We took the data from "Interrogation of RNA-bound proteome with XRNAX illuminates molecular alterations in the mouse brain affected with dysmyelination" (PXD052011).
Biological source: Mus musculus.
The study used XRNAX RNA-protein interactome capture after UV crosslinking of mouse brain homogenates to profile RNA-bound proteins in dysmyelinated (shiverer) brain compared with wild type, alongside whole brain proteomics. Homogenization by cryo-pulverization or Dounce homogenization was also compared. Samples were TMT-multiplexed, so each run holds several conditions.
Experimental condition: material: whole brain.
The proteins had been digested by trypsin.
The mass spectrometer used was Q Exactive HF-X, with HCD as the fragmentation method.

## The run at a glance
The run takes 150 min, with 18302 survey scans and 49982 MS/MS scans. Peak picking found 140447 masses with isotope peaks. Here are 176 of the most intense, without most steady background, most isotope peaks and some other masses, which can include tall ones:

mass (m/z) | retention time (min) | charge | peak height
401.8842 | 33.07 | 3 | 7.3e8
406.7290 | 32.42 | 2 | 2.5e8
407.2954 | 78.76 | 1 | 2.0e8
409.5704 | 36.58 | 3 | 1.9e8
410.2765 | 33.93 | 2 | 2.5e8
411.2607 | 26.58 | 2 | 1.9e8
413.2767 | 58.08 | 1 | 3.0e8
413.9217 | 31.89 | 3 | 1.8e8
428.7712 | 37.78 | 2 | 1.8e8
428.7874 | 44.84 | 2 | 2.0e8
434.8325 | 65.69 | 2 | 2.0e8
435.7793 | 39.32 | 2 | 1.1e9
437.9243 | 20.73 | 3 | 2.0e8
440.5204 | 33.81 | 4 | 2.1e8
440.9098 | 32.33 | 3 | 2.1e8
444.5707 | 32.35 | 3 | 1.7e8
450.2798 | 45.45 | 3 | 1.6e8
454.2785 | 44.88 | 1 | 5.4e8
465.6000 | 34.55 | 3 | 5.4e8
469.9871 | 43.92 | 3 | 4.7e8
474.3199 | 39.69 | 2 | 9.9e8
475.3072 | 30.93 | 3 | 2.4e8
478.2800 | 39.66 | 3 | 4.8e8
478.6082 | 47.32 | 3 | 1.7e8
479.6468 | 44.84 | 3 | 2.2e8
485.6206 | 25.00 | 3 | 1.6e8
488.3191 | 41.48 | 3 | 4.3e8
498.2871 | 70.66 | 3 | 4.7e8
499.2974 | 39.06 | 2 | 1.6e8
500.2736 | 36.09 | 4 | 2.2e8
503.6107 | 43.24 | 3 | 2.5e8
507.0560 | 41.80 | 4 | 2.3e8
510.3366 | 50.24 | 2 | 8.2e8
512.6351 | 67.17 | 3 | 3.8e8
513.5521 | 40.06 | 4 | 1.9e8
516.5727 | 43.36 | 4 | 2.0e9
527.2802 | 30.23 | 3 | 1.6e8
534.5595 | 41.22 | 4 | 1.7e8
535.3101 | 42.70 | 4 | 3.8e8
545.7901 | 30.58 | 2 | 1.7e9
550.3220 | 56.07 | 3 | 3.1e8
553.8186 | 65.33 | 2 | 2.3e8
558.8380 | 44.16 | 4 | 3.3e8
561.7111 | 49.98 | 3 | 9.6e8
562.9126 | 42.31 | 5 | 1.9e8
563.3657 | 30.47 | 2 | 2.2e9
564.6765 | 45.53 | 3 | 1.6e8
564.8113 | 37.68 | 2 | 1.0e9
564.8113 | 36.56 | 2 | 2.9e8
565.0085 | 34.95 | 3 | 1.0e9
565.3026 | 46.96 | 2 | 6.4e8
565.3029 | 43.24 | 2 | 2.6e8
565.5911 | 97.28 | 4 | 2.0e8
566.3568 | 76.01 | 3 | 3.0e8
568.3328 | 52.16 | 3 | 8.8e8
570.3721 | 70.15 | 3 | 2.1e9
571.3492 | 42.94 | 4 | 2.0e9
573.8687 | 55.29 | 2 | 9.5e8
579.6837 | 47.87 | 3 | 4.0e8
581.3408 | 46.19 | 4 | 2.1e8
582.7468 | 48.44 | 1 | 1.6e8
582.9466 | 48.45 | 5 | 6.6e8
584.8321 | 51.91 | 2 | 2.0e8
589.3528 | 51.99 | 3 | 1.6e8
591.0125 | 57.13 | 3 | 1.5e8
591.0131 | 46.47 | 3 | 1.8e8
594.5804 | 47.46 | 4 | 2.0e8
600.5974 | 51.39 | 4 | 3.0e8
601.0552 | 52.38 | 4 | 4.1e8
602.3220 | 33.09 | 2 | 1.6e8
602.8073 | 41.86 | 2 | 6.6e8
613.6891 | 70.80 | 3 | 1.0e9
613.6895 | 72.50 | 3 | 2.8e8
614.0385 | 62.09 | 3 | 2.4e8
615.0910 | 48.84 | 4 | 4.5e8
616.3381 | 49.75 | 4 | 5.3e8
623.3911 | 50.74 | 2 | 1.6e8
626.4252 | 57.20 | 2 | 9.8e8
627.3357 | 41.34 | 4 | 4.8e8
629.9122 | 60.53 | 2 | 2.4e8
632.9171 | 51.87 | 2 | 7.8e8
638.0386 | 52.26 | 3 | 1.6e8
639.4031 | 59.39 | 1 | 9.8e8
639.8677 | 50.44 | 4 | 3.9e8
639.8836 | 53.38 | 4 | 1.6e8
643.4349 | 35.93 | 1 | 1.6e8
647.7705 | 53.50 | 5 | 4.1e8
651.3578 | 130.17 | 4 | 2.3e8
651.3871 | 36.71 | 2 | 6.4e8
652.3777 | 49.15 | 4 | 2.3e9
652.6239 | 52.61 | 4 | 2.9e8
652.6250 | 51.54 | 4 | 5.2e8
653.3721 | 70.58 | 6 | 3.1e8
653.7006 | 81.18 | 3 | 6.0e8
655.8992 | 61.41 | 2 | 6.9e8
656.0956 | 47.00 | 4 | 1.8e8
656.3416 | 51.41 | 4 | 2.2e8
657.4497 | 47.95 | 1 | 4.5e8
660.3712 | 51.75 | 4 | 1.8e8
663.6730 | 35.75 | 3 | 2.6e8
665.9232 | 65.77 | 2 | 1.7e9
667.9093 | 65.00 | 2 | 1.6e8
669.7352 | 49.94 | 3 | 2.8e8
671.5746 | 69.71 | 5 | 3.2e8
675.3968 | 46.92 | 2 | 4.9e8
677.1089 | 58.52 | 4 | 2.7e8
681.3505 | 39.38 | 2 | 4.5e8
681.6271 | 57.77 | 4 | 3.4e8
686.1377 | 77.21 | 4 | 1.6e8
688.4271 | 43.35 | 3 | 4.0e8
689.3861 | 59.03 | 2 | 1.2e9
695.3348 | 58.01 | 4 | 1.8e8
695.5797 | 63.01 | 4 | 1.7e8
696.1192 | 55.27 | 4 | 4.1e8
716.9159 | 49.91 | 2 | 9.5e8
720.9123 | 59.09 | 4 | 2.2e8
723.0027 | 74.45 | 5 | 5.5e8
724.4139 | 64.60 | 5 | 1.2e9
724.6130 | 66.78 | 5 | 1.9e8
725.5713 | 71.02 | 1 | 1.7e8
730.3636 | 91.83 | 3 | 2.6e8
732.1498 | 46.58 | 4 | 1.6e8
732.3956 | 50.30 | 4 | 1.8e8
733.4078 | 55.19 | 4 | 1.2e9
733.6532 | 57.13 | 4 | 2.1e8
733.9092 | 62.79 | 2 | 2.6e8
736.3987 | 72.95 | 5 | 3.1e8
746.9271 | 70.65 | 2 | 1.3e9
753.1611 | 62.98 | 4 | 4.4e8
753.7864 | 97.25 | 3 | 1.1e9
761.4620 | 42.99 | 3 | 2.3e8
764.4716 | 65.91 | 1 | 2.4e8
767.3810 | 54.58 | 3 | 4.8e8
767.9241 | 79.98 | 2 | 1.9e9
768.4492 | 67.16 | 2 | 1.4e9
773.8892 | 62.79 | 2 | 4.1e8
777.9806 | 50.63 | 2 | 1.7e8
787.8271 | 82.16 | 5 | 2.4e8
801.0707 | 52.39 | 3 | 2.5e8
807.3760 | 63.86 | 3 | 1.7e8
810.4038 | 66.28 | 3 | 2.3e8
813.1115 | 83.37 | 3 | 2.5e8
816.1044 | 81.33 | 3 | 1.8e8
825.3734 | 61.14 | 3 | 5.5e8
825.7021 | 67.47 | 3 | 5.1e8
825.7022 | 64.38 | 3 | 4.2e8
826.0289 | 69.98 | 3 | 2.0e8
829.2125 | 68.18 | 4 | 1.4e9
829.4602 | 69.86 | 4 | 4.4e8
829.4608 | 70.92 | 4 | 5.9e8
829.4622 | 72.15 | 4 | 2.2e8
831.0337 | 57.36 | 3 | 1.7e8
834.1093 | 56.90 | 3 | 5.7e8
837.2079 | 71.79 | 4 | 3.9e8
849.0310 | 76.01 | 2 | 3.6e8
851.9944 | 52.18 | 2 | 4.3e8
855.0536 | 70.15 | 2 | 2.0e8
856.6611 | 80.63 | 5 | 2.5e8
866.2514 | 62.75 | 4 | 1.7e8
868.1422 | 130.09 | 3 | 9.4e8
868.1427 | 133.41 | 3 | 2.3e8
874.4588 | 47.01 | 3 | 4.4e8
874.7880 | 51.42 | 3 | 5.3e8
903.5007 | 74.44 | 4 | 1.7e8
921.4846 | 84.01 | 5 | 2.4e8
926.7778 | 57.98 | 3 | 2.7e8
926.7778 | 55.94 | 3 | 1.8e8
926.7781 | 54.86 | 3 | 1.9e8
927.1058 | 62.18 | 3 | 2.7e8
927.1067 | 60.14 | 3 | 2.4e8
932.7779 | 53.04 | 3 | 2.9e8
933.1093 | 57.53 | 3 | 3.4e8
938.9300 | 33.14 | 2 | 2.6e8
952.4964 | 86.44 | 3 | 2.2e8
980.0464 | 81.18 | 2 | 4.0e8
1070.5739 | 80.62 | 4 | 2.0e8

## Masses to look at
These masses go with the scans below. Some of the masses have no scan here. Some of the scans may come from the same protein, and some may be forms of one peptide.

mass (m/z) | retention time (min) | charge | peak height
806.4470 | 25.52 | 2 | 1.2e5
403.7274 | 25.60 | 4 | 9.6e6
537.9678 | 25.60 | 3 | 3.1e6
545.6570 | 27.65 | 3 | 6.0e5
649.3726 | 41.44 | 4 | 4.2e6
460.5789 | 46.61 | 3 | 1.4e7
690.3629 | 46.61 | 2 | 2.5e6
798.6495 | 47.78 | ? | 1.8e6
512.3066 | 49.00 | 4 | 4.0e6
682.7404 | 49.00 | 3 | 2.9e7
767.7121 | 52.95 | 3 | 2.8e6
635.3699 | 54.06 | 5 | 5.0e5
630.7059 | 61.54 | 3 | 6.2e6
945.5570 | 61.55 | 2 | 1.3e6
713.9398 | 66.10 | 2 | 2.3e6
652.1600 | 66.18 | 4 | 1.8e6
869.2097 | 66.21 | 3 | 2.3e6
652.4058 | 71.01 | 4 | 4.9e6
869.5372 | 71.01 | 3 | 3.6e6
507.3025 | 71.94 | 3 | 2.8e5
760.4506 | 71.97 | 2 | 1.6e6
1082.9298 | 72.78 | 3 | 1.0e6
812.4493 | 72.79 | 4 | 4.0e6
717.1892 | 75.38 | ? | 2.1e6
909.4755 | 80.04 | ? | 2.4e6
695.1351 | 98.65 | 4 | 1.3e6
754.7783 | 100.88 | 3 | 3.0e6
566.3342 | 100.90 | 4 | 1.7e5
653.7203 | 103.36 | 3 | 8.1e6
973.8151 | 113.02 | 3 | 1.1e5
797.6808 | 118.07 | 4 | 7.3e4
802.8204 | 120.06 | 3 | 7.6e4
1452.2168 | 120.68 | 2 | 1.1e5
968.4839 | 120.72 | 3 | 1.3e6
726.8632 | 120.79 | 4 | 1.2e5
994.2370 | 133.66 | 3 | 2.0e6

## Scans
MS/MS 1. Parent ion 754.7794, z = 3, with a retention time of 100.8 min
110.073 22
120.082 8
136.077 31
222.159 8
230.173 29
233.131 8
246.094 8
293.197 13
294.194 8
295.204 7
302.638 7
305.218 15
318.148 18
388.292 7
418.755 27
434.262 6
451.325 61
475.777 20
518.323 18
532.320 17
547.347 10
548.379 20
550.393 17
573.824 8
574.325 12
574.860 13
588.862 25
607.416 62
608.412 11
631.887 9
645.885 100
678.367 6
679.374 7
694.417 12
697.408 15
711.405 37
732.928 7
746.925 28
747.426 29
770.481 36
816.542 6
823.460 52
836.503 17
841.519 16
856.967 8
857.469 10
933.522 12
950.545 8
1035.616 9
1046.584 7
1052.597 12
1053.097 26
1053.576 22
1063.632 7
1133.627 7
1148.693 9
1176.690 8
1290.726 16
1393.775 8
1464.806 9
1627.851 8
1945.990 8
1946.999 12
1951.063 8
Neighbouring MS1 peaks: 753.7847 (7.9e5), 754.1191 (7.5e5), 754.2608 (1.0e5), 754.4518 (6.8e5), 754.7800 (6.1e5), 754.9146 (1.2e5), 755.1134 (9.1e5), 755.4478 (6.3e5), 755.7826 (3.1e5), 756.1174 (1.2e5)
What each peak is: y1 = 451.325, y2 = 550.393, y3 = 607.416, y4 = 770.481, y5 = 841.519, b4 = 836.503, b4^2 = 418.755, b5 = 950.545, b5^2 = 475.777, b6 = 1063.632, b6^2 = 532.320, b7^2 = 588.862, b8^2 = 645.885, b9^2 = 711.405, b10^2 = 746.925, b12^2 = 856.967, b5-NH3 = 933.522, int(NM) = 246.094, immonium F = 120.082, immonium Y = 136.077, intact tag = 305.218, b10^2 isotope = 747.426, b12^2 isotope = 857.469
Top hit: [+304.2071]-FRLDNLLNMAYGVK[+304.2071], 99%
Source protein: ELAV-like protein 3 (Elavl3, Q60900) (or a close relative)

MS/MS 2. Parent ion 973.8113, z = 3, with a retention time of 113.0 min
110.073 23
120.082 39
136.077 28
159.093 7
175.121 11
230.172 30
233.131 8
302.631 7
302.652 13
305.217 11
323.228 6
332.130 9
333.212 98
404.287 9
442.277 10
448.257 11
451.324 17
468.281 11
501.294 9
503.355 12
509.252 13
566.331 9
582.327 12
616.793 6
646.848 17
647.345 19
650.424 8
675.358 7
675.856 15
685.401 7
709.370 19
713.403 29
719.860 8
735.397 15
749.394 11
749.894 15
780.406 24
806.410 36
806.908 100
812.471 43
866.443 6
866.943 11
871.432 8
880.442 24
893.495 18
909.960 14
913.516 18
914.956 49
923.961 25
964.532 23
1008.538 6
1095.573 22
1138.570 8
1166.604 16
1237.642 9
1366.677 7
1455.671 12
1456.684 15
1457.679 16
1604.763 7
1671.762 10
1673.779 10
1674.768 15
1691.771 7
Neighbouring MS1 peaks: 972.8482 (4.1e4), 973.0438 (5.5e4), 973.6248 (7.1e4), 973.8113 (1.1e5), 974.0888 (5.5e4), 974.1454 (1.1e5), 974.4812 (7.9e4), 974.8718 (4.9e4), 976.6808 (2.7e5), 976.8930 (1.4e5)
What each peak is: y1 = 175.121, y4 = 509.252, y6 = 709.370, y7 = 780.406, y8 = 893.495, y9 = 964.532, y10 = 1095.573, y11 = 1166.604, y12 = 1237.642, y13 = 1366.677, b3 = 566.331, b4 = 713.403, b5 = 812.471, b6 = 913.516, immonium F = 120.082, immonium Y = 136.077, intact tag = 305.217
Top hit: [+304.2071]-GFGFVTM[+15.9949]TNYDEAAMAIASLNGYR, 99%
Source protein: ELAV-like protein 3 (Elavl3, Q60900) (or a close relative)

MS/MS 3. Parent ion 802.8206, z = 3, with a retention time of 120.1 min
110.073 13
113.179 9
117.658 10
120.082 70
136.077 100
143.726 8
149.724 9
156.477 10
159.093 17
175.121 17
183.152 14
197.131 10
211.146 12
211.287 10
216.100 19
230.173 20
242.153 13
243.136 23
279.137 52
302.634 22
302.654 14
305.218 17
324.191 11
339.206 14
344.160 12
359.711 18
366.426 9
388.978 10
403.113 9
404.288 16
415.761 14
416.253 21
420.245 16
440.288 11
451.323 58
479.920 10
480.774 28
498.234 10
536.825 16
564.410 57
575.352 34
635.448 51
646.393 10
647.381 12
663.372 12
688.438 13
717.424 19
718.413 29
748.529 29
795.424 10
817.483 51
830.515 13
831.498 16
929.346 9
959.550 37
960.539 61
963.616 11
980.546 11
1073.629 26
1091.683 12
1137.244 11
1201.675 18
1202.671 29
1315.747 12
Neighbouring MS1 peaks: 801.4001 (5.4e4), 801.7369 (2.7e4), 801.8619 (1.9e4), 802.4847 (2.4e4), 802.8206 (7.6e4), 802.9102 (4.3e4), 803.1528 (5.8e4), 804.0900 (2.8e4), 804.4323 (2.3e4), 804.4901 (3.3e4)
What each peak is: y1 = 451.323, y2 = 564.410, y3 = 635.448, y4 = 748.529, y6 = 963.616, y7 = 1091.683, b1 = 420.245, b3 = 647.381, b4 = 718.413, b5 = 831.498, b6 = 960.539, b7 = 1073.629, b8 = 1202.671, b9 = 1315.747, int(QSQ) = 344.160, intact tag = 305.218
Top hit: [+304.2071]-N[+0.9840]VQALEIELQSQLALK[+304.2071], 99%
Source protein: Keratin, type I cytoskeletal 10 (KRT10, P13645, Homo sapiens) (or a close relative), a common contaminant

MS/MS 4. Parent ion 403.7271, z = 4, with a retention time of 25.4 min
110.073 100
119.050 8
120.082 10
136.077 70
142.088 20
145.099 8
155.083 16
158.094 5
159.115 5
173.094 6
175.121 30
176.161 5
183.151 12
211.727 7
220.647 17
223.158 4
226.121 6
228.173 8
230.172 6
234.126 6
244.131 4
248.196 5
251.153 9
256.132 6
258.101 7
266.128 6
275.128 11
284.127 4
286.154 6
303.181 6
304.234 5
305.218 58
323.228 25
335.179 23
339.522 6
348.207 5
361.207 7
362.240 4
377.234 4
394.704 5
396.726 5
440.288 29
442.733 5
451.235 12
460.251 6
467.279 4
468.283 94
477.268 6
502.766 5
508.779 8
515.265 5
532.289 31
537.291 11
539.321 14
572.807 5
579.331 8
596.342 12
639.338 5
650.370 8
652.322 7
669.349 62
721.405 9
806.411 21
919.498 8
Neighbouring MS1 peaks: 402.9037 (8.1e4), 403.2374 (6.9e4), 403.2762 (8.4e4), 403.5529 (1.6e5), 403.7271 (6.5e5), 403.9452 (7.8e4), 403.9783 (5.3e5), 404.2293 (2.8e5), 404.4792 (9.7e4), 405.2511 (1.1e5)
What each peak is: y1 = 175.121, y2 = 303.181, y4 = 532.289, y5 = 669.349, y5^2 = 335.179, y6 = 806.411, y7 = 919.498, y7^2 = 460.251, y8^2 = 508.779, y8^3 = 339.522, y9^2 = 537.291, y10^2 = 572.807, b1 = 468.283, b2 = 539.321, b3 = 596.342, y1-NH3 = 158.094, y2-NH3 = 286.154, y4-NH3 = 515.265, y5-NH3 = 652.322, y6-H2O^2 = 394.704, a1 = 440.288, int(GP) = 155.083, int(LH-CO) = 223.158, int(AGP) = 226.121, int(LH) = 251.153, int(HQ) = 266.128, int(HH) = 275.128, int(PLH) = 348.207, immonium H = 110.073, immonium Y = 136.077, intact tag = 305.218
Top hit: [+304.2071]-YAGPLHHQTQR, 99%
Source protein: ELAV-like protein 3 (Elavl3, Q60900)

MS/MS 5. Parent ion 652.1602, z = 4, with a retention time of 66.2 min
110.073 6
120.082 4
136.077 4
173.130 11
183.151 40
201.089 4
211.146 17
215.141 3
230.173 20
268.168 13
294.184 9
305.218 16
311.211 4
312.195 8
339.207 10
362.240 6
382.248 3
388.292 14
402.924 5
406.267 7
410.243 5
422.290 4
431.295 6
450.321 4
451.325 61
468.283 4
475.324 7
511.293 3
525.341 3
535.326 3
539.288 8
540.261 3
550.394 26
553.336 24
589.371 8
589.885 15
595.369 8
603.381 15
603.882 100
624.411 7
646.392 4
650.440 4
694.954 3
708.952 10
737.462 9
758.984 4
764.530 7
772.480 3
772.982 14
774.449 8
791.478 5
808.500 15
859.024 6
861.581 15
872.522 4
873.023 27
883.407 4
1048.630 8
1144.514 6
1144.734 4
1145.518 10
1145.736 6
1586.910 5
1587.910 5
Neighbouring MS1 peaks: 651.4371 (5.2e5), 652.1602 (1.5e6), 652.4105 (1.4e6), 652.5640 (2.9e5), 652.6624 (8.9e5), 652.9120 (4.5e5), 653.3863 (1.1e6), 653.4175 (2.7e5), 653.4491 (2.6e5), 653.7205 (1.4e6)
What each peak is: y1 = 451.325, y2 = 550.394, y4 = 764.530, y5 = 861.581, y5^2 = 431.295, y9^2 = 595.369, b1 = 362.240, b2 = 475.324, b3 = 589.371, b4 = 646.392, b5 = 774.449, b6^2 = 603.882, b8^2 = 708.952, b9^2 = 737.462, b10^2 = 772.982, b11^2 = 808.500, b12^2 = 873.023, y5-H2O^2 = 422.290, int(PL-CO) = 183.151, int(AE) = 201.089, int(PL) = 211.146, int(IT) = 215.141, int(PLG) = 268.168, int(PIT-H2O) = 294.184, int(PIT) = 312.195, int(PLGA) = 339.207, int(PLGAA) = 410.243, int(PLGAAE) = 539.288, intact tag = 305.218
Top hit: [+304.2071]-GLNGQK[+304.2071]PLGAAEPITVK[+304.2071], 99%
Source protein: ELAV-like protein 3 (Elavl3, Q60900)

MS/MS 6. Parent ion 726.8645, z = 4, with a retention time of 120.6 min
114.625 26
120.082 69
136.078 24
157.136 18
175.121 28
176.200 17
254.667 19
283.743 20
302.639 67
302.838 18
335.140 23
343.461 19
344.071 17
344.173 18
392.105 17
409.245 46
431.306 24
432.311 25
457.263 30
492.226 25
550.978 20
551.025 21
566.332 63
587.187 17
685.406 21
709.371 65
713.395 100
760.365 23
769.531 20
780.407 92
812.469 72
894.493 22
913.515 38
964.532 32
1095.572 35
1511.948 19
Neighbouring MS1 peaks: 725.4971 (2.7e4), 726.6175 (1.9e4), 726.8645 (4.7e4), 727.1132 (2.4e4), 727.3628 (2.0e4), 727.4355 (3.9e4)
What each peak is: y1 = 175.121, y6 = 709.371, y7 = 780.407, y9 = 964.532, y10 = 1095.572, b3 = 566.332, b4 = 713.395, b5 = 812.469, b6 = 913.515, y4-NH3 = 492.226, a4 = 685.406, int(NGY) = 335.140, immonium F = 120.082, immonium Y = 136.078
Top hit: [+304.2071]-GFGFVTMTNYDEAAMAIASLNGYR at M+1, 85% or [+304.2071]-GFGFVTMTN[+0.9840]YDEAAMAIASLNGYR, 5%
The extra dalton could be deamidation or an isotope peak.
Source protein: ELAV-like protein 3 (Elavl3, Q60900) (or a close relative)

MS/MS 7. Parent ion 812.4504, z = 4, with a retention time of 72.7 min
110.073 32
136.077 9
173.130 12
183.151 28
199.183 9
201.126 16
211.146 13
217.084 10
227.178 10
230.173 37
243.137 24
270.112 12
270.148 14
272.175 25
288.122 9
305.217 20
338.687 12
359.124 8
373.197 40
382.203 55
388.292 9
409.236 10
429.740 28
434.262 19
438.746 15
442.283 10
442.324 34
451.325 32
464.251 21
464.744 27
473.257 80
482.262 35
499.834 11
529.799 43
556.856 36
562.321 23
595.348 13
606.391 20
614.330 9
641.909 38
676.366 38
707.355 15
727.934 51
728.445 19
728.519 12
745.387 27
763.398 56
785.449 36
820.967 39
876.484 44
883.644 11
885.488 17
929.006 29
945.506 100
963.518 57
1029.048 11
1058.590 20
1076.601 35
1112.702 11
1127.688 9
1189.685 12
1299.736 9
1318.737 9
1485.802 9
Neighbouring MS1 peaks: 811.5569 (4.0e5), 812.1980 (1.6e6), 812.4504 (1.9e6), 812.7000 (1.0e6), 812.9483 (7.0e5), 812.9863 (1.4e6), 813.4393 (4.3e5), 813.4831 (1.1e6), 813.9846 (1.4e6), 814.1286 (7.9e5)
What each peak is: y1 = 451.325, y2^2 = 442.324, y3^2 = 499.834, y4 = 1112.702, y4^2 = 556.856, y5^2 = 606.391, y6^2 = 641.909, y8^2 = 727.934, y9^2 = 785.449, y10^2 = 820.967, y11^2 = 885.488, y12^2 = 929.006, y14^2 = 1029.048, b1 = 434.262, b2 = 562.321, b3 = 676.366, b4 = 763.398, b5 = 876.484, b6 = 963.518, b7 = 1076.601, b8 = 1189.685, b9 = 1318.737, b4-H2O = 745.387, b6-H2O = 945.506, b7-H2O = 1058.590, int(SL-CO) = 173.130, int(LL-CO) = 199.183, int(SL) = 201.126, int(SE) = 217.084, int(LL) = 227.178, int(LE) = 243.137, int(EAS-H2O) = 270.112, int(EAS) = 288.122, int(ADGD) = 359.124, intact tag = 305.217
Top hit: [+304.2071]-EQNSLSLLEASEADGDAVNDK[+304.2071]K[+304.2071] at M+1, 99%
Source protein: a variant or close relative of Arginine/serine-rich protein PNISR (Pnisr, A2AJT4)

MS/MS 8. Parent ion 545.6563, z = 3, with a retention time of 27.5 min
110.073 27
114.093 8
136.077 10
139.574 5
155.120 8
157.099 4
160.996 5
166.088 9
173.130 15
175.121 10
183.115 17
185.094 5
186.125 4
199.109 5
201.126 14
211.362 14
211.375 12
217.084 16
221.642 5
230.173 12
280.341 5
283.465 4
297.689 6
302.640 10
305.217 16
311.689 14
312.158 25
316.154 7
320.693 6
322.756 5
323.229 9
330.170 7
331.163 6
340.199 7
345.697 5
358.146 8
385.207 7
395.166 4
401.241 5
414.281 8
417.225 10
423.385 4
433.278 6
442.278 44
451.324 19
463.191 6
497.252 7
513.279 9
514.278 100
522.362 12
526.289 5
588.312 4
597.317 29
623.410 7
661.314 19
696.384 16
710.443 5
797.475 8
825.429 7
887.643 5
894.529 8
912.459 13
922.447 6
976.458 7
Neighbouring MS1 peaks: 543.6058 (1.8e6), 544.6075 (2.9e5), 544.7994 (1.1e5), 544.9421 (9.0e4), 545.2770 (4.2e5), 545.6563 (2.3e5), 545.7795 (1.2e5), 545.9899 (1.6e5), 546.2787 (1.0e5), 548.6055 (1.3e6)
What each peak is: y1 = 451.324, y2 = 522.362, y3 = 623.410, y4 = 710.443, y5 = 797.475, y6 = 894.529, b1 = 442.278, b1^2 = 221.642, b3^2 = 320.693, b3-H2O^2 = 311.689, a1 = 414.281, immonium H = 110.073, intact tag = 305.217
Top hit: [+304.2071]-HPTTPSSTAK[+304.2071], 99%
Source protein: Bromodomain-containing protein 4 (Brd4, Q9ESU6)

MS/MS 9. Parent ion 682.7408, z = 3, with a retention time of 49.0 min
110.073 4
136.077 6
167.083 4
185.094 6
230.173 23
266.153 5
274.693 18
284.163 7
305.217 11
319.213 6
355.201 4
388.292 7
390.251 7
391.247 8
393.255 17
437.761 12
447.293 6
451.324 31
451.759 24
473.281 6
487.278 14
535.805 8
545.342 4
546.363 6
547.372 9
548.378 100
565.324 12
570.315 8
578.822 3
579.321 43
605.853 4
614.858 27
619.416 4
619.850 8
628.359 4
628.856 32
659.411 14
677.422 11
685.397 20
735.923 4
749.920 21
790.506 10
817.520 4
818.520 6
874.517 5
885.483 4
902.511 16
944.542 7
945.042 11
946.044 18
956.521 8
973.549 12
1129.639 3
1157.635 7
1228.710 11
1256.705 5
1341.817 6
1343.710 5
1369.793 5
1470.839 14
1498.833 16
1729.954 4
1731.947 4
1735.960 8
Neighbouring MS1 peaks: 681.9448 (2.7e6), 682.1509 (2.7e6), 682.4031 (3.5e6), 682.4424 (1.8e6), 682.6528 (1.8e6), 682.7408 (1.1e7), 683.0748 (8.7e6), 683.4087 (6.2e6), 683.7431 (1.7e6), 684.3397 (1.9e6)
What each peak is: y1 = 451.324, y2 = 548.378, y2^2 = 274.693, y3 = 677.422, y4 = 790.506, b5 = 902.511, b5^2 = 451.759, b6 = 973.549, b6^2 = 487.278, b7^2 = 535.805, b8 = 1157.635, b8^2 = 579.321, b9 = 1256.705, b9^2 = 628.856, b10 = 1369.793, b10^2 = 685.397, b11 = 1498.833, b11^2 = 749.920, y3-H2O = 659.411, b2-NH3 = 545.342, b5-NH3 = 885.483, b6-NH3 = 956.521, b8-H2O^2 = 570.315, b9-H2O^2 = 619.850, a5 = 874.517, a8 = 1129.639, a9 = 1228.710, a11 = 1470.839, int(PS-H2O) = 167.083, int(PS) = 185.094, int(PSV-H2O) = 266.153, int(PSV) = 284.163, int(APSV) = 355.201, intact tag = 305.217
Top hit: [+304.2071]-RTPNEAPSVLEPK[+304.2071], 99%
Source protein: Arginine/serine-rich protein PNISR (Pnisr, A2AJT4)

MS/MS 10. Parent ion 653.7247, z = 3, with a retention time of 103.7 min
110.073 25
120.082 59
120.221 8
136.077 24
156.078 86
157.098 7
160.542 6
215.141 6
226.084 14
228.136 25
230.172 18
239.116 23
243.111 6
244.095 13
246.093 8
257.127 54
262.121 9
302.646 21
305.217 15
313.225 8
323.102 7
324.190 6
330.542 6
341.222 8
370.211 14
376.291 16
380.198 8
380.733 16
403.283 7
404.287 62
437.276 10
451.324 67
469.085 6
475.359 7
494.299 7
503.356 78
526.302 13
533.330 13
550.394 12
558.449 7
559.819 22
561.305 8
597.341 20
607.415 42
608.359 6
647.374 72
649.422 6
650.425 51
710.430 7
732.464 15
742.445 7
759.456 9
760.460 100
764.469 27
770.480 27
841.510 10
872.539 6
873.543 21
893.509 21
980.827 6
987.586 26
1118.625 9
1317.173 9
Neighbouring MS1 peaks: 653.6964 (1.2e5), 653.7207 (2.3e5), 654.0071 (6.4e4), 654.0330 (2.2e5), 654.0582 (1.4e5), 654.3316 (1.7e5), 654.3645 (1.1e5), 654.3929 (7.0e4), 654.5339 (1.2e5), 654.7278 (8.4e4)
Against scan 1, this peptide measures about 303.16 Da lighter. Recurring here: scan 1's y1, y2, y3, y4 and y5. Moved by the same mass: that scan's b4 to 533.330 (b2 here), b5 to 647.374 (b3 here), b6 to 760.460 (b4 here).
What each peak is: y1 = 451.324, y2 = 550.394, y3 = 607.415, y4 = 770.480, y5 = 841.510, b2 = 533.330, b3 = 647.374, b4 = 760.460, b5 = 873.543, b6 = 987.586, b7 = 1118.625, b4-H2O = 742.445, a4 = 732.464, int(NLL) = 341.222, immonium Y = 136.077, intact tag = 305.217
Top hit: [+304.2071]-LDNLLNMAYGVK[+304.2071], 90%
Source protein: ELAV-like protein 3 (Elavl3, Q60900) (or a close relative)

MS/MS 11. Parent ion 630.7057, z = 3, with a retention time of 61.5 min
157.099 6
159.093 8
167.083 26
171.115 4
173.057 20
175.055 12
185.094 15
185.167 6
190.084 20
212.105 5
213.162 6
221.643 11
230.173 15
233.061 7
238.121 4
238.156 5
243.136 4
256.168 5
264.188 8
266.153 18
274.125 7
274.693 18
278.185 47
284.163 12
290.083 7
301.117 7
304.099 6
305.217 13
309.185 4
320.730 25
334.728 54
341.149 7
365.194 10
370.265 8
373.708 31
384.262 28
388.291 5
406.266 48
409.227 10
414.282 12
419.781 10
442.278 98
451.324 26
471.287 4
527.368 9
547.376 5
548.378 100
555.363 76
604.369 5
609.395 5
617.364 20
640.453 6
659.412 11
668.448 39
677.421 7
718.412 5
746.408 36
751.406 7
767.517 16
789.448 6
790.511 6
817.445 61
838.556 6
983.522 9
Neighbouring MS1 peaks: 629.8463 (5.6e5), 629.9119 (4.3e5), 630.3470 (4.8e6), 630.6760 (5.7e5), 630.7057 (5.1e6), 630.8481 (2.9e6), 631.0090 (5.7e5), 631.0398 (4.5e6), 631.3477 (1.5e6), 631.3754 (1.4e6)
Relative to scan 9, the neutral mass is about 156.11 Da lighter. The peaks in common include scan 9's y1, y2, y2^2, y3 and y4. Moved by the same mass: scan 9's b5 to 746.408 (b4 here), b6 to 817.445 (b5 here).
What each peak is: y1 = 451.324, y2 = 548.378, y2^2 = 274.693, y3 = 677.421, y4 = 790.511, b1 = 406.266, b3 = 617.364, b4 = 746.408, b5 = 817.445, y3-H2O = 659.412, b7-H2O = 983.522, a4 = 718.412, a5 = 789.448, int(PSV-H2O) = 266.153, int(PSV) = 284.163, int(PNE) = 341.149, intact tag = 305.217
Top hit: [+304.2071]-TPNEAPSVLEPK[+304.2071], 99%
Source protein: Arginine/serine-rich protein PNISR (Pnisr, A2AJT4)

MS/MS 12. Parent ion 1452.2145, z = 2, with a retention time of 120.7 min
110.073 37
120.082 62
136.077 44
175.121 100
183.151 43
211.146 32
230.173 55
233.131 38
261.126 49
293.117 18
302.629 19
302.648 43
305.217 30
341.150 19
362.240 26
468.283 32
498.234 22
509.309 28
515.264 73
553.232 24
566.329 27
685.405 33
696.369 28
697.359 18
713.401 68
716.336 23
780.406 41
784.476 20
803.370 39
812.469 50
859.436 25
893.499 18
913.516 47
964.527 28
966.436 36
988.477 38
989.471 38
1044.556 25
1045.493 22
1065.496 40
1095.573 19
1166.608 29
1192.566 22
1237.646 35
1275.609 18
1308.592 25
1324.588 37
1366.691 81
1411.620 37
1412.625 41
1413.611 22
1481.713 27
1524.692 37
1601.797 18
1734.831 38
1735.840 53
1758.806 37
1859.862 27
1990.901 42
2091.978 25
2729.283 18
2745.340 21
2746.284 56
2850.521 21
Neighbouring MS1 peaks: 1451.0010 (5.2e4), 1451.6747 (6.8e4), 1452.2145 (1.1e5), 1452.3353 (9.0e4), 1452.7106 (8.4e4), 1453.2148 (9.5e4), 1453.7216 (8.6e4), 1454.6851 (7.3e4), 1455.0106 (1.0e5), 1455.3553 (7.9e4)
Against scan 2, the neutral mass is about 16.00 Da lighter. Recurring here: that scan's y1, y7, y8, y9, y10, y11, y12 and y13.
What each peak is: y1 = 175.121, y7 = 780.406, y8 = 893.499, y9 = 964.527, y10 = 1095.573, y11 = 1166.608, y12 = 1237.646, y13 = 1366.691, y14 = 1481.713, y16 = 1758.806, y17 = 1859.862, y18 = 1990.901, y19 = 2091.978, b1 = 362.240, b2 = 509.309, b3 = 566.329, b4 = 713.401, b5 = 812.469, b6 = 913.516, b7 = 1044.556, b23 = 2729.283, a4 = 685.405, a5 = 784.476, immonium F = 120.082, immonium Y = 136.077, intact tag = 305.217
Top hit: [+304.2071]-GFGFVTMTNYDEAAMAIASLNGYR, 90%
Source protein: ELAV-like protein 3 (Elavl3, Q60900) (or a close relative)

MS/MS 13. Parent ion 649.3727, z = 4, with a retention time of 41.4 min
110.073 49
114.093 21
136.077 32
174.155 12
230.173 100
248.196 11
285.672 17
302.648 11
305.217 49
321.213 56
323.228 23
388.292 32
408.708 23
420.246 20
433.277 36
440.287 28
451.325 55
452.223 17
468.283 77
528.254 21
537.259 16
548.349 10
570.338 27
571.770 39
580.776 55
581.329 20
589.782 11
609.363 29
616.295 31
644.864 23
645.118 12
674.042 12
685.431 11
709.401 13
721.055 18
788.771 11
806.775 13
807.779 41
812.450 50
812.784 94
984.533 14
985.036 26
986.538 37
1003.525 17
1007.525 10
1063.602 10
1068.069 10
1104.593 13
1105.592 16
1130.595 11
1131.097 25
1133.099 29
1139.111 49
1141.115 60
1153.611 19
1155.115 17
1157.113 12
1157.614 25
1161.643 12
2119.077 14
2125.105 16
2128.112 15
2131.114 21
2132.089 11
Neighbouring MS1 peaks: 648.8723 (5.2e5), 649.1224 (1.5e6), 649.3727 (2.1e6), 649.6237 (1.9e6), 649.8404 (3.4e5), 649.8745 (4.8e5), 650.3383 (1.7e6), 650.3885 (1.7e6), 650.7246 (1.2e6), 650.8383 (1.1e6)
What each peak is: nothing assigned
Top hit: unidentified

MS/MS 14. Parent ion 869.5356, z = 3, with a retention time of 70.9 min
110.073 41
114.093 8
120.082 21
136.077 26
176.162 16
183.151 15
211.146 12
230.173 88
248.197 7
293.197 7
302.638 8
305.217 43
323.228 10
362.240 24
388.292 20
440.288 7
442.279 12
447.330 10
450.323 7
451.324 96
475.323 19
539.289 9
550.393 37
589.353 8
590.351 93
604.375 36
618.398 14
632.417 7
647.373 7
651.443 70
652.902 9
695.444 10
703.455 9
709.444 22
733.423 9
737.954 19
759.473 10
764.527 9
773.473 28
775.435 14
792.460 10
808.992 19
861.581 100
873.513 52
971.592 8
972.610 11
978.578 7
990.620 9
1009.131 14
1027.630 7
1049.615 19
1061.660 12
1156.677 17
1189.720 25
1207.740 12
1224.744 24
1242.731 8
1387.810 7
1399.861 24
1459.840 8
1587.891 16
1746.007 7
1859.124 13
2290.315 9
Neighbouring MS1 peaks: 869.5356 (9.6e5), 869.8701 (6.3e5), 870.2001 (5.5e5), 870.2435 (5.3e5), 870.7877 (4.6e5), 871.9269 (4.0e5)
Compared with scan 5, this peptide measures about 0.97 Da heavier. Recurring here: scan 5's b1, b2, y1, y2, y4 and y5. Moved by the same mass, divided by the ion's charge: scan 5's b3 to 590.351, b4 to 647.373, b5 to 775.435, b6^2 to 604.375, b8^2 to 709.444.
What each peak is: y1 = 451.324, y2 = 550.393, y3 = 651.443, y4 = 764.527, y5 = 861.581, y6 = 990.620, y7 = 1061.660, y9 = 1189.720, y11 = 1399.861, y14^2 = 1009.131, b1 = 362.240, b2 = 475.323, b3 = 590.351, b4 = 647.373, b5 = 775.435, b6 = 1207.740, b6^2 = 604.375, b7^2 = 652.902, b8^2 = 709.444, b9^2 = 737.954, b10^2 = 773.473, b11^2 = 808.992, b12 = 1746.007, b12^2 = 873.513, b14^2 = 978.578, y6-H2O = 972.610, a2 = 447.330, int(PL-CO) = 183.151, int(PL) = 211.146, int(PLGAAE) = 539.289, int(GQK[+304.2071]) = 618.398, int(N[+0.9840]GQK[+304.2071]) = 733.423, intact tag = 305.217
Top hit: [+304.2071]-GLN[+0.9840]GQK[+304.2071]PLGAAEPITVK[+304.2071], 99%
Source protein: ELAV-like protein 3 (Elavl3, Q60900)

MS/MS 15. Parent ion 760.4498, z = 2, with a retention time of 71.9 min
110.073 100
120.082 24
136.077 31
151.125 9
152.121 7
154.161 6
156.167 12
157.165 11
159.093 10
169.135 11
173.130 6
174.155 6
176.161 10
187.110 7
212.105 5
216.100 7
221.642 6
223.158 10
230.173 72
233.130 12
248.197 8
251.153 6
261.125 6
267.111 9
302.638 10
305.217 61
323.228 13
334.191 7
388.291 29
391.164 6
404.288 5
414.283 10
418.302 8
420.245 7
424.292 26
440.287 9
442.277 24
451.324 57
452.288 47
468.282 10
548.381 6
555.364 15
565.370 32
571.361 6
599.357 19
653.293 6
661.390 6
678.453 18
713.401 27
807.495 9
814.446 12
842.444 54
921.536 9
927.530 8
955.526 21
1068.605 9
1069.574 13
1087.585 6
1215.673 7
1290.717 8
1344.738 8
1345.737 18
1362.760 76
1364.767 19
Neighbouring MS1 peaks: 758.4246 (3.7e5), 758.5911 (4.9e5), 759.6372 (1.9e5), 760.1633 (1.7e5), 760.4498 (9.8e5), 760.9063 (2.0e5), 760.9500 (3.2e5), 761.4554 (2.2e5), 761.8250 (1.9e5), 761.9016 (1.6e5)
What each peak is: y1 = 451.324, y2 = 565.370, y3 = 678.453, y4 = 807.495, y5 = 921.536, y6 = 1068.605, b1 = 452.288, b2 = 599.357, b3 = 713.401, b4 = 842.444, b5 = 955.526, b6 = 1069.574, a1 = 424.292, a2 = 571.361, a4 = 814.446, a5 = 927.530, int(FNE) = 391.164, immonium F = 120.082, intact tag = 305.217
Top hit: [+304.2071]-FFNEINK[+304.2071], 99%
Source protein: Synaptotagmin-2 (Syt2, P46097)

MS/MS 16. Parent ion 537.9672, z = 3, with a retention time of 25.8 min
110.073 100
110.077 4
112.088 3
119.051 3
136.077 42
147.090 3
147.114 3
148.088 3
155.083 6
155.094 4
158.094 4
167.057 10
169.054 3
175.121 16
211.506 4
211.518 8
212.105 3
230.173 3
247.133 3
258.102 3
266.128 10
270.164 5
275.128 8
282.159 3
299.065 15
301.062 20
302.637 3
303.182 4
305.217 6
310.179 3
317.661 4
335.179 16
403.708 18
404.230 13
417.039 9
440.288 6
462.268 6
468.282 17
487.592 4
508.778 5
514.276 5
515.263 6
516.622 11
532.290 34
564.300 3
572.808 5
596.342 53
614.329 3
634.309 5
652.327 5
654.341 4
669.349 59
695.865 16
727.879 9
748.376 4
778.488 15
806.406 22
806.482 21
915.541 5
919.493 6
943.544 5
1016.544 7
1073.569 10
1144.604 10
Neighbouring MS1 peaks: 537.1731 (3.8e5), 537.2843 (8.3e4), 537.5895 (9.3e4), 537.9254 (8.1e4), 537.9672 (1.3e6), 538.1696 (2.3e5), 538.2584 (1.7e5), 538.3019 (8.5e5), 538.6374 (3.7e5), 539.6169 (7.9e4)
Same neutral mass as scan 4, in a different charge state and at about the same time. The peaks in common include scan 4's y2, y4, y5, y5^2, y6, y7, y8^2 and y10^2.
What each peak is: y1 = 175.121, y2 = 303.182, y3 = 404.230, y4 = 532.290, y5 = 669.349, y5^2 = 335.179, y6 = 806.406, y6^2 = 403.708, y7 = 919.493, y8 = 1016.544, y8^2 = 508.778, y9 = 1073.569, y10 = 1144.604, y10^2 = 572.808, b1 = 468.282, b3 = 596.342, b5 = 806.482, b6 = 943.544, y1-NH3 = 158.094, y4-H2O = 514.276, y4-NH3 = 515.263, y5-NH3 = 652.327, y10-NH3^2 = 564.300, a1 = 440.288, a5 = 778.488, a6 = 915.541, int(GP) = 155.083, int(HH-CO) = 247.133, int(HQ) = 266.128, int(HH) = 275.128, immonium H = 110.073, immonium R-NH3 = 112.088, immonium Y = 136.077, intact tag = 305.217
Top hit: [+304.2071]-YAGPLHHQTQR, 99%
Source protein: ELAV-like protein 3 (Elavl3, Q60900)

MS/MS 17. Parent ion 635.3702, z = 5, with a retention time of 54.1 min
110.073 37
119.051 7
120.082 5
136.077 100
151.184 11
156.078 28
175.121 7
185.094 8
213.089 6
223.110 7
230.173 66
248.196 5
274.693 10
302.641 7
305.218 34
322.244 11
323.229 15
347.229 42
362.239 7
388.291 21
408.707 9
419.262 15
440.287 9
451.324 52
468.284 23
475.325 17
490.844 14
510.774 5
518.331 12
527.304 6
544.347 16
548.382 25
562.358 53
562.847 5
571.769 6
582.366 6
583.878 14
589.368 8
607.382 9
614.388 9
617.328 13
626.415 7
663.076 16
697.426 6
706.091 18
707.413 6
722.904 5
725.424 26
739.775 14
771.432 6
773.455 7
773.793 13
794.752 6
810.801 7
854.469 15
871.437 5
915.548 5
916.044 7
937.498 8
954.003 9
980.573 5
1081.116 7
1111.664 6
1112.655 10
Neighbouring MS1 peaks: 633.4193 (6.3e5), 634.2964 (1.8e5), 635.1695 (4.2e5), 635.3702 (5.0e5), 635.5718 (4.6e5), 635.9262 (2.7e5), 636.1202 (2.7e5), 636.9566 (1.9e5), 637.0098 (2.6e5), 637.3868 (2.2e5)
What each peak is: y1 = 451.324, y2 = 548.382, y2^2 = 274.693, y3^2 = 490.844, y5^2 = 583.878, y13^3 = 663.076, y14^3 = 706.091, y15^3 = 739.775, y16^3 = 773.455, b1 = 362.239, b2 = 475.325, b3 = 562.358, b4 = 725.424, b5 = 854.469, b15^2 = 954.003, b3-H2O = 544.347, b4-H2O = 707.413, b6-H2O = 937.498, a4 = 697.426, int(SP) = 185.094, immonium Y = 136.077, intact tag = 305.218, y16^3 isotope = 773.793
Top hit: [+304.2071]-GLSYETTESPRPVGQVADK[+304.2071]PK[+304.2071] at M+1, 99%
Source protein: Reticulon-1 (Rtn1, Q8K0T0)

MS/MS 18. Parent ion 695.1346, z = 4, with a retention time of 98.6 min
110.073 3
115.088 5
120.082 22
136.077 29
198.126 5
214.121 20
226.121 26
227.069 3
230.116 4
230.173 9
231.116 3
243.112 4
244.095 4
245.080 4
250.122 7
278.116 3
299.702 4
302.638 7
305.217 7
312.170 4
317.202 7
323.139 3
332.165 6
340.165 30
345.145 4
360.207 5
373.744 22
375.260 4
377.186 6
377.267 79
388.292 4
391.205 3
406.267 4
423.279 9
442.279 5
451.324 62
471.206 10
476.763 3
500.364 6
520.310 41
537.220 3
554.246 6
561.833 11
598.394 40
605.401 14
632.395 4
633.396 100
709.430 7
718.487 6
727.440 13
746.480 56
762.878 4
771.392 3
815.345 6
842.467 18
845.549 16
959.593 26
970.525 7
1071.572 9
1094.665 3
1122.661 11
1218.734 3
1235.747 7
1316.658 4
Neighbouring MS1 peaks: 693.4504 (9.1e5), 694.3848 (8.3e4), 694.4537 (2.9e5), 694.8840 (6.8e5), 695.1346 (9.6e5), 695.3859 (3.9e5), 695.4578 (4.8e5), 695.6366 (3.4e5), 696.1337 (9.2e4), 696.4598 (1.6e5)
What each peak is: y1 = 451.324, y2 = 598.394, y2^2 = 299.702, y3 = 727.440, y4 = 842.467, y5 = 970.525, y6 = 1071.572, y8 = 1316.658, y10^2 = 771.392, b1 = 406.267, b2 = 520.310, b3 = 633.396, b4 = 746.480, b5 = 845.549, b6 = 959.593, b7 = 1122.661, b8 = 1235.747, y3-H2O = 709.430, y5-H2O^2 = 476.763, y10-NH3^2 = 762.878, a3 = 605.401, a4 = 718.487, a7 = 1094.665, int(PQ-CO) = 198.126, int(VN) = 214.121, int(PQ) = 226.121, int(DE-H2O) = 227.069, int(TQ) = 230.116, int(QN) = 243.112, int(QD) = 244.095, int(DE) = 245.080, int(NY-CO) = 250.122, int(NY) = 278.116, int(PQN) = 340.165, int(TQD) = 345.145, int(VNY) = 377.186, int(NYL) = 391.205, int(PQNM) = 471.206, immonium F = 120.082, immonium Y = 136.077, intact tag = 305.217
Top hit: [+304.2071]-TNLIVNYLPQNMTQDEFK[+304.2071] at M+1, 99%
Source protein: ELAV-like protein 3 (Elavl3, Q60900)

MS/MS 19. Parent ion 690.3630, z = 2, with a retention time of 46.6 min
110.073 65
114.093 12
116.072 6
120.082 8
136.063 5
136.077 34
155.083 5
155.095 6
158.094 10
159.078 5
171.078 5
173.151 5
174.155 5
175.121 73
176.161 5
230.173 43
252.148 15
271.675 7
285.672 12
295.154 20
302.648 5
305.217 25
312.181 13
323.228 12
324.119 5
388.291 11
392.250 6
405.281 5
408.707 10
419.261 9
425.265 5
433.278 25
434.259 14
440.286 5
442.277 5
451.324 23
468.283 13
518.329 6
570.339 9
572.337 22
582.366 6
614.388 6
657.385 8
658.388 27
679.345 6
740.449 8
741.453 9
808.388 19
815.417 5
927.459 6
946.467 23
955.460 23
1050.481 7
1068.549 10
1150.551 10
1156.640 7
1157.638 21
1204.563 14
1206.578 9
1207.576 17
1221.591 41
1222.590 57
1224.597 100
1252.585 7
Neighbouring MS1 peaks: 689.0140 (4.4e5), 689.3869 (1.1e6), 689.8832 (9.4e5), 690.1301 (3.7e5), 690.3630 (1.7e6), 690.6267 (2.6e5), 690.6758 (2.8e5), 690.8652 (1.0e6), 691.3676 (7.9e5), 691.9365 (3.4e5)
What each peak is: y1 = 175.121, y2 = 312.181, y3 = 425.265, y4 = 572.337, y6 = 815.417, y7 = 946.467, b1 = 434.259, b3 = 679.345, b4 = 808.388, b5 = 955.460, b6 = 1068.549, y1-NH3 = 158.094, y2-NH3 = 295.154, immonium H = 110.073, immonium F = 120.082, intact tag = 305.217
Top hit: [+304.2071]-EMNEFIHR, 99%
Source protein: Arginine/serine-rich protein PNISR (Pnisr, A2AJT4)

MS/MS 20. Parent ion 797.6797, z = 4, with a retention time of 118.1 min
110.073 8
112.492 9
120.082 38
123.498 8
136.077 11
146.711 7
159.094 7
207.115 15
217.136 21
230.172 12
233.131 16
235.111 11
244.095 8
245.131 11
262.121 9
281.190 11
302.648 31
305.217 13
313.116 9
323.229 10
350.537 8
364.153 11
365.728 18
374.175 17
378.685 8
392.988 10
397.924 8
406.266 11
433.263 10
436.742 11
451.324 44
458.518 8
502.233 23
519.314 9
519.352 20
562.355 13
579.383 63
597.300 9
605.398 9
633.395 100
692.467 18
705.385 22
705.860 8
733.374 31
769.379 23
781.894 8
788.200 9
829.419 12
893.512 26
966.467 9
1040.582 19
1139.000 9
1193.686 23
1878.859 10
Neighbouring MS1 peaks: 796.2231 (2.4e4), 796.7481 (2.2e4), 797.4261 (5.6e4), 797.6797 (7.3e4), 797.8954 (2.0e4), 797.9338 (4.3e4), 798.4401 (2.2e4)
What each peak is: y1 = 451.324, y2 = 579.383, y3 = 692.467, y7 = 1193.686, b1 = 406.266, b2 = 519.352, b3 = 633.395, b5 = 893.512, b6 = 1040.582, y2-NH3 = 562.355, a3 = 605.398, int(SF-CO) = 207.115, int(PF-CO) = 217.136, int(SF) = 235.111, int(NE) = 244.095, int(PF) = 245.131, int(FN) = 262.121, int(ESF) = 364.153, int(PFE) = 374.175, int(PFEQ) = 502.233, immonium F = 120.082, immonium Y = 136.077, intact tag = 305.217
Top hit: [+304.2071]-TLNPYFNESFSFEIPFEQIQK[+304.2071] at M+1, 75% or [+304.2071]-TLNPYFN[+0.9840]ESFSFEIPFEQIQK[+304.2071], 10%
The extra dalton could be deamidation or an isotope peak.
Source protein: Synaptotagmin-2 (Syt2, P46097)

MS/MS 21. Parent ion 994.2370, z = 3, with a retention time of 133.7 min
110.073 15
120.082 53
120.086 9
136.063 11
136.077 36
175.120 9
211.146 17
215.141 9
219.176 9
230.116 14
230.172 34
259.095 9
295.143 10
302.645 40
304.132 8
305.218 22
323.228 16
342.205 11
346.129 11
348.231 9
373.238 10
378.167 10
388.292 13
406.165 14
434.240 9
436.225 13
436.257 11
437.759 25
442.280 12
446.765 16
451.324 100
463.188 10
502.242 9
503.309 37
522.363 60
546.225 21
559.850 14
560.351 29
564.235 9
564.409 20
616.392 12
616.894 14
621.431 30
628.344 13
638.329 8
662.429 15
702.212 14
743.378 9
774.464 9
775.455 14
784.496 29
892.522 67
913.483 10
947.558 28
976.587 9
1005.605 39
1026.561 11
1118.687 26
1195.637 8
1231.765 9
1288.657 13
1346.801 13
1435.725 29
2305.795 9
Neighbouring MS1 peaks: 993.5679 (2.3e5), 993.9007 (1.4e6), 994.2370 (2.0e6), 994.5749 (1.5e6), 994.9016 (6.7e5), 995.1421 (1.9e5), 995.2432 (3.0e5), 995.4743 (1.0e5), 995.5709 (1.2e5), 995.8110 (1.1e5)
What each peak is: y1 = 451.324, y2 = 522.363, y3 = 621.431, y4 = 784.496, y5 = 947.558, b1 = 436.257, b3 = 662.429, b5 = 892.522, b6 = 1005.605, b7 = 1118.687, b8 = 1231.765, b9 = 1346.801, int(LLD) = 342.205, int(TDE) = 346.129, immonium Y = 136.077, intact tag = 305.218
Top hit: [+304.2071]-MLLTEILLDVTDEEIYYVAK[+304.2071] at M+1, 99%
Source protein: Arginine/serine-rich protein PNISR (Pnisr, A2AJT4)

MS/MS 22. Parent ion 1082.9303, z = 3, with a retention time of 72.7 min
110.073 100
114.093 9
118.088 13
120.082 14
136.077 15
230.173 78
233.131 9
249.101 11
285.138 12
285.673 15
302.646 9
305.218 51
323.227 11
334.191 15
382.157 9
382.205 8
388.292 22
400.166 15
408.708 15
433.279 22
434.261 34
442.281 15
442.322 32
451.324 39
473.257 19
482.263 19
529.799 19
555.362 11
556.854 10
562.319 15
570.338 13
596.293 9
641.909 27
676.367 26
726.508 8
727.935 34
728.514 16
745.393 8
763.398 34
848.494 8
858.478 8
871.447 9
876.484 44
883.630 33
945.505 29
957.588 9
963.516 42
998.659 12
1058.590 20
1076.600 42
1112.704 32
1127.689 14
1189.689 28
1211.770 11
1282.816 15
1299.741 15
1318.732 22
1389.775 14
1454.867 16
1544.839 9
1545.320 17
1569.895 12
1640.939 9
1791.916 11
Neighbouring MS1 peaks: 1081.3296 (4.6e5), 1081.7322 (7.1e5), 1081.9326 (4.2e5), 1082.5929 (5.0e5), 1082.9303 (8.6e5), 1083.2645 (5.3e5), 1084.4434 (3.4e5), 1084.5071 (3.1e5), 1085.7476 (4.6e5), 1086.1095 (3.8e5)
What each peak is: y1 = 451.324, y2 = 883.630, y2^2 = 442.322, y3 = 998.659, y4 = 1112.704, y4^2 = 556.854, y5 = 1211.770, y6 = 1282.816, y6^2 = 641.909, y8 = 1454.867, y8^2 = 727.935, y9 = 1569.895, y10 = 1640.939, b1 = 434.261, b2 = 562.319, b3 = 676.367, b4 = 763.398, b5 = 876.484, b6 = 963.516, b7 = 1076.600, b8 = 1189.689, b9 = 1318.732, b10 = 1389.775, b14 = 1791.916, b4-H2O = 745.393, b5-H2O = 858.478, b6-H2O = 945.505, b7-H2O = 1058.590, a5 = 848.494, intact tag = 305.218
Top hit: [+304.2071]-EQNSLSLLEASEADGDAVNDK[+304.2071]K[+304.2071] at M+1, 99%
Source protein: a variant or close relative of Arginine/serine-rich protein PNISR (Pnisr, A2AJT4)

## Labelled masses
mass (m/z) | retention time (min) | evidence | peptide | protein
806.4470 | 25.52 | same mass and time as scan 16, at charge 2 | [+304.2071]-YAGPLHHQTQR | Elavl3
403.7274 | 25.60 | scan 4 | [+304.2071]-YAGPLHHQTQR | Elavl3
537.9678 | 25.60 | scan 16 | [+304.2071]-YAGPLHHQTQR | Elavl3
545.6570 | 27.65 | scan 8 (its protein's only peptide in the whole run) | [+304.2071]-HPTTPSSTAK[+304.2071] | Brd4 (rests on one peptide)
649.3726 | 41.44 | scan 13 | not assigned | -
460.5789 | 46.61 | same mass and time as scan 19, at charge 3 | [+304.2071]-EMNEFIHR | Pnisr
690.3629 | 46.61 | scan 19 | [+304.2071]-EMNEFIHR | Pnisr
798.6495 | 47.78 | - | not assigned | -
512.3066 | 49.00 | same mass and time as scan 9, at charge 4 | [+304.2071]-RTPNEAPSVLEPK[+304.2071] | Pnisr
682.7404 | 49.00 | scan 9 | [+304.2071]-RTPNEAPSVLEPK[+304.2071] | Pnisr
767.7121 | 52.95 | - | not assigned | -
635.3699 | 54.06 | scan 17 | [+304.2071]-GLSYETTESPRPVGQVADK[+304.2071]PK[+304.2071] at M+1 | Rtn1
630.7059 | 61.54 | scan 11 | [+304.2071]-TPNEAPSVLEPK[+304.2071] | Pnisr
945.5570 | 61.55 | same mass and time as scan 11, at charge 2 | [+304.2071]-TPNEAPSVLEPK[+304.2071] | Pnisr
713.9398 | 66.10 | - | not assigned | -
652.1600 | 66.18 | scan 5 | [+304.2071]-GLNGQK[+304.2071]PLGAAEPITVK[+304.2071] | Elavl3
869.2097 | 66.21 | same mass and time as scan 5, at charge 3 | [+304.2071]-GLNGQK[+304.2071]PLGAAEPITVK[+304.2071] | Elavl3
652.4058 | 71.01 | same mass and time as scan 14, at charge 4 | [+304.2071]-GLN[+0.9840]GQK[+304.2071]PLGAAEPITVK[+304.2071] | Elavl3
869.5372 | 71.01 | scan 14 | [+304.2071]-GLN[+0.9840]GQK[+304.2071]PLGAAEPITVK[+304.2071] | Elavl3
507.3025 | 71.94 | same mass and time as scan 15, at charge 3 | [+304.2071]-FFNEINK[+304.2071] | Syt2
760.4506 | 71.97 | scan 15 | [+304.2071]-FFNEINK[+304.2071] | Syt2
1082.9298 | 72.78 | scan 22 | [+304.2071]-EQNSLSLLEASEADGDAVNDK[+304.2071]K[+304.2071] at M+1 | a variant or close relative of Pnisr
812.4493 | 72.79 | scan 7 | [+304.2071]-EQNSLSLLEASEADGDAVNDK[+304.2071]K[+304.2071] at M+1 | a variant or close relative of Pnisr
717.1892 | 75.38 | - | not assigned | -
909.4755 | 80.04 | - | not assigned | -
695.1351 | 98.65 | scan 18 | [+304.2071]-TNLIVNYLPQNMTQDEFK[+304.2071] at M+1 | Elavl3
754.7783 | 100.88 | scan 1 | [+304.2071]-FRLDNLLNMAYGVK[+304.2071] | Elavl3 (or a close relative)
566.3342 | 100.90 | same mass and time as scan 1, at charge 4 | [+304.2071]-FRLDNLLNMAYGVK[+304.2071] | Elavl3 (or a close relative)
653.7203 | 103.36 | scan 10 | [+304.2071]-LDNLLNMAYGVK[+304.2071] | Elavl3 (or a close relative)
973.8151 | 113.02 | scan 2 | [+304.2071]-GFGFVTM[+15.9949]TNYDEAAMAIASLNGYR | Elavl3 (or a close relative)
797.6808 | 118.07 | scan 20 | [+304.2071]-TLNPYFNESFSFEIPFEQIQK[+304.2071] at M+1 (uncertain) | Syt2
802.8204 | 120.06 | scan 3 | [+304.2071]-N[+0.9840]VQALEIELQSQLALK[+304.2071] | KRT10 of Homo sapiens (or a close relative), a contaminant
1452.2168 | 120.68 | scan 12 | [+304.2071]-GFGFVTMTNYDEAAMAIASLNGYR | Elavl3 (or a close relative)
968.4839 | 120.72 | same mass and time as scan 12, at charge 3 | [+304.2071]-GFGFVTMTNYDEAAMAIASLNGYR | Elavl3 (or a close relative)
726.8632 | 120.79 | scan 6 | [+304.2071]-GFGFVTMTNYDEAAMAIASLNGYR at M+1 | Elavl3 (or a close relative)
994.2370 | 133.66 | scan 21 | [+304.2071]-MLLTEILLDVTDEEIYYVAK[+304.2071] at M+1 | Pnisr

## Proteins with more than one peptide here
- Scans 1, 2, 4, 5, 6, 10, 12, 14, 16 and 18: 6 peptides of ELAV-like protein 3 (Elavl3, Q60900). These scans cover residues 39-56, 185-201, 226-250 and 326-349 of its 367 residues. 3 of the peptides could also come from a close relative.
- Scans 7, 9, 11, 19, 21 and 22: 5 peptides of Arginine/serine-rich protein PNISR (Pnisr, A2AJT4) or of its close relatives.
- Scans 15 and 20: 2 peptides of Synaptotagmin-2 (Syt2, P46097). These scans cover residues 54-60 and 335-355 of its 422 residues.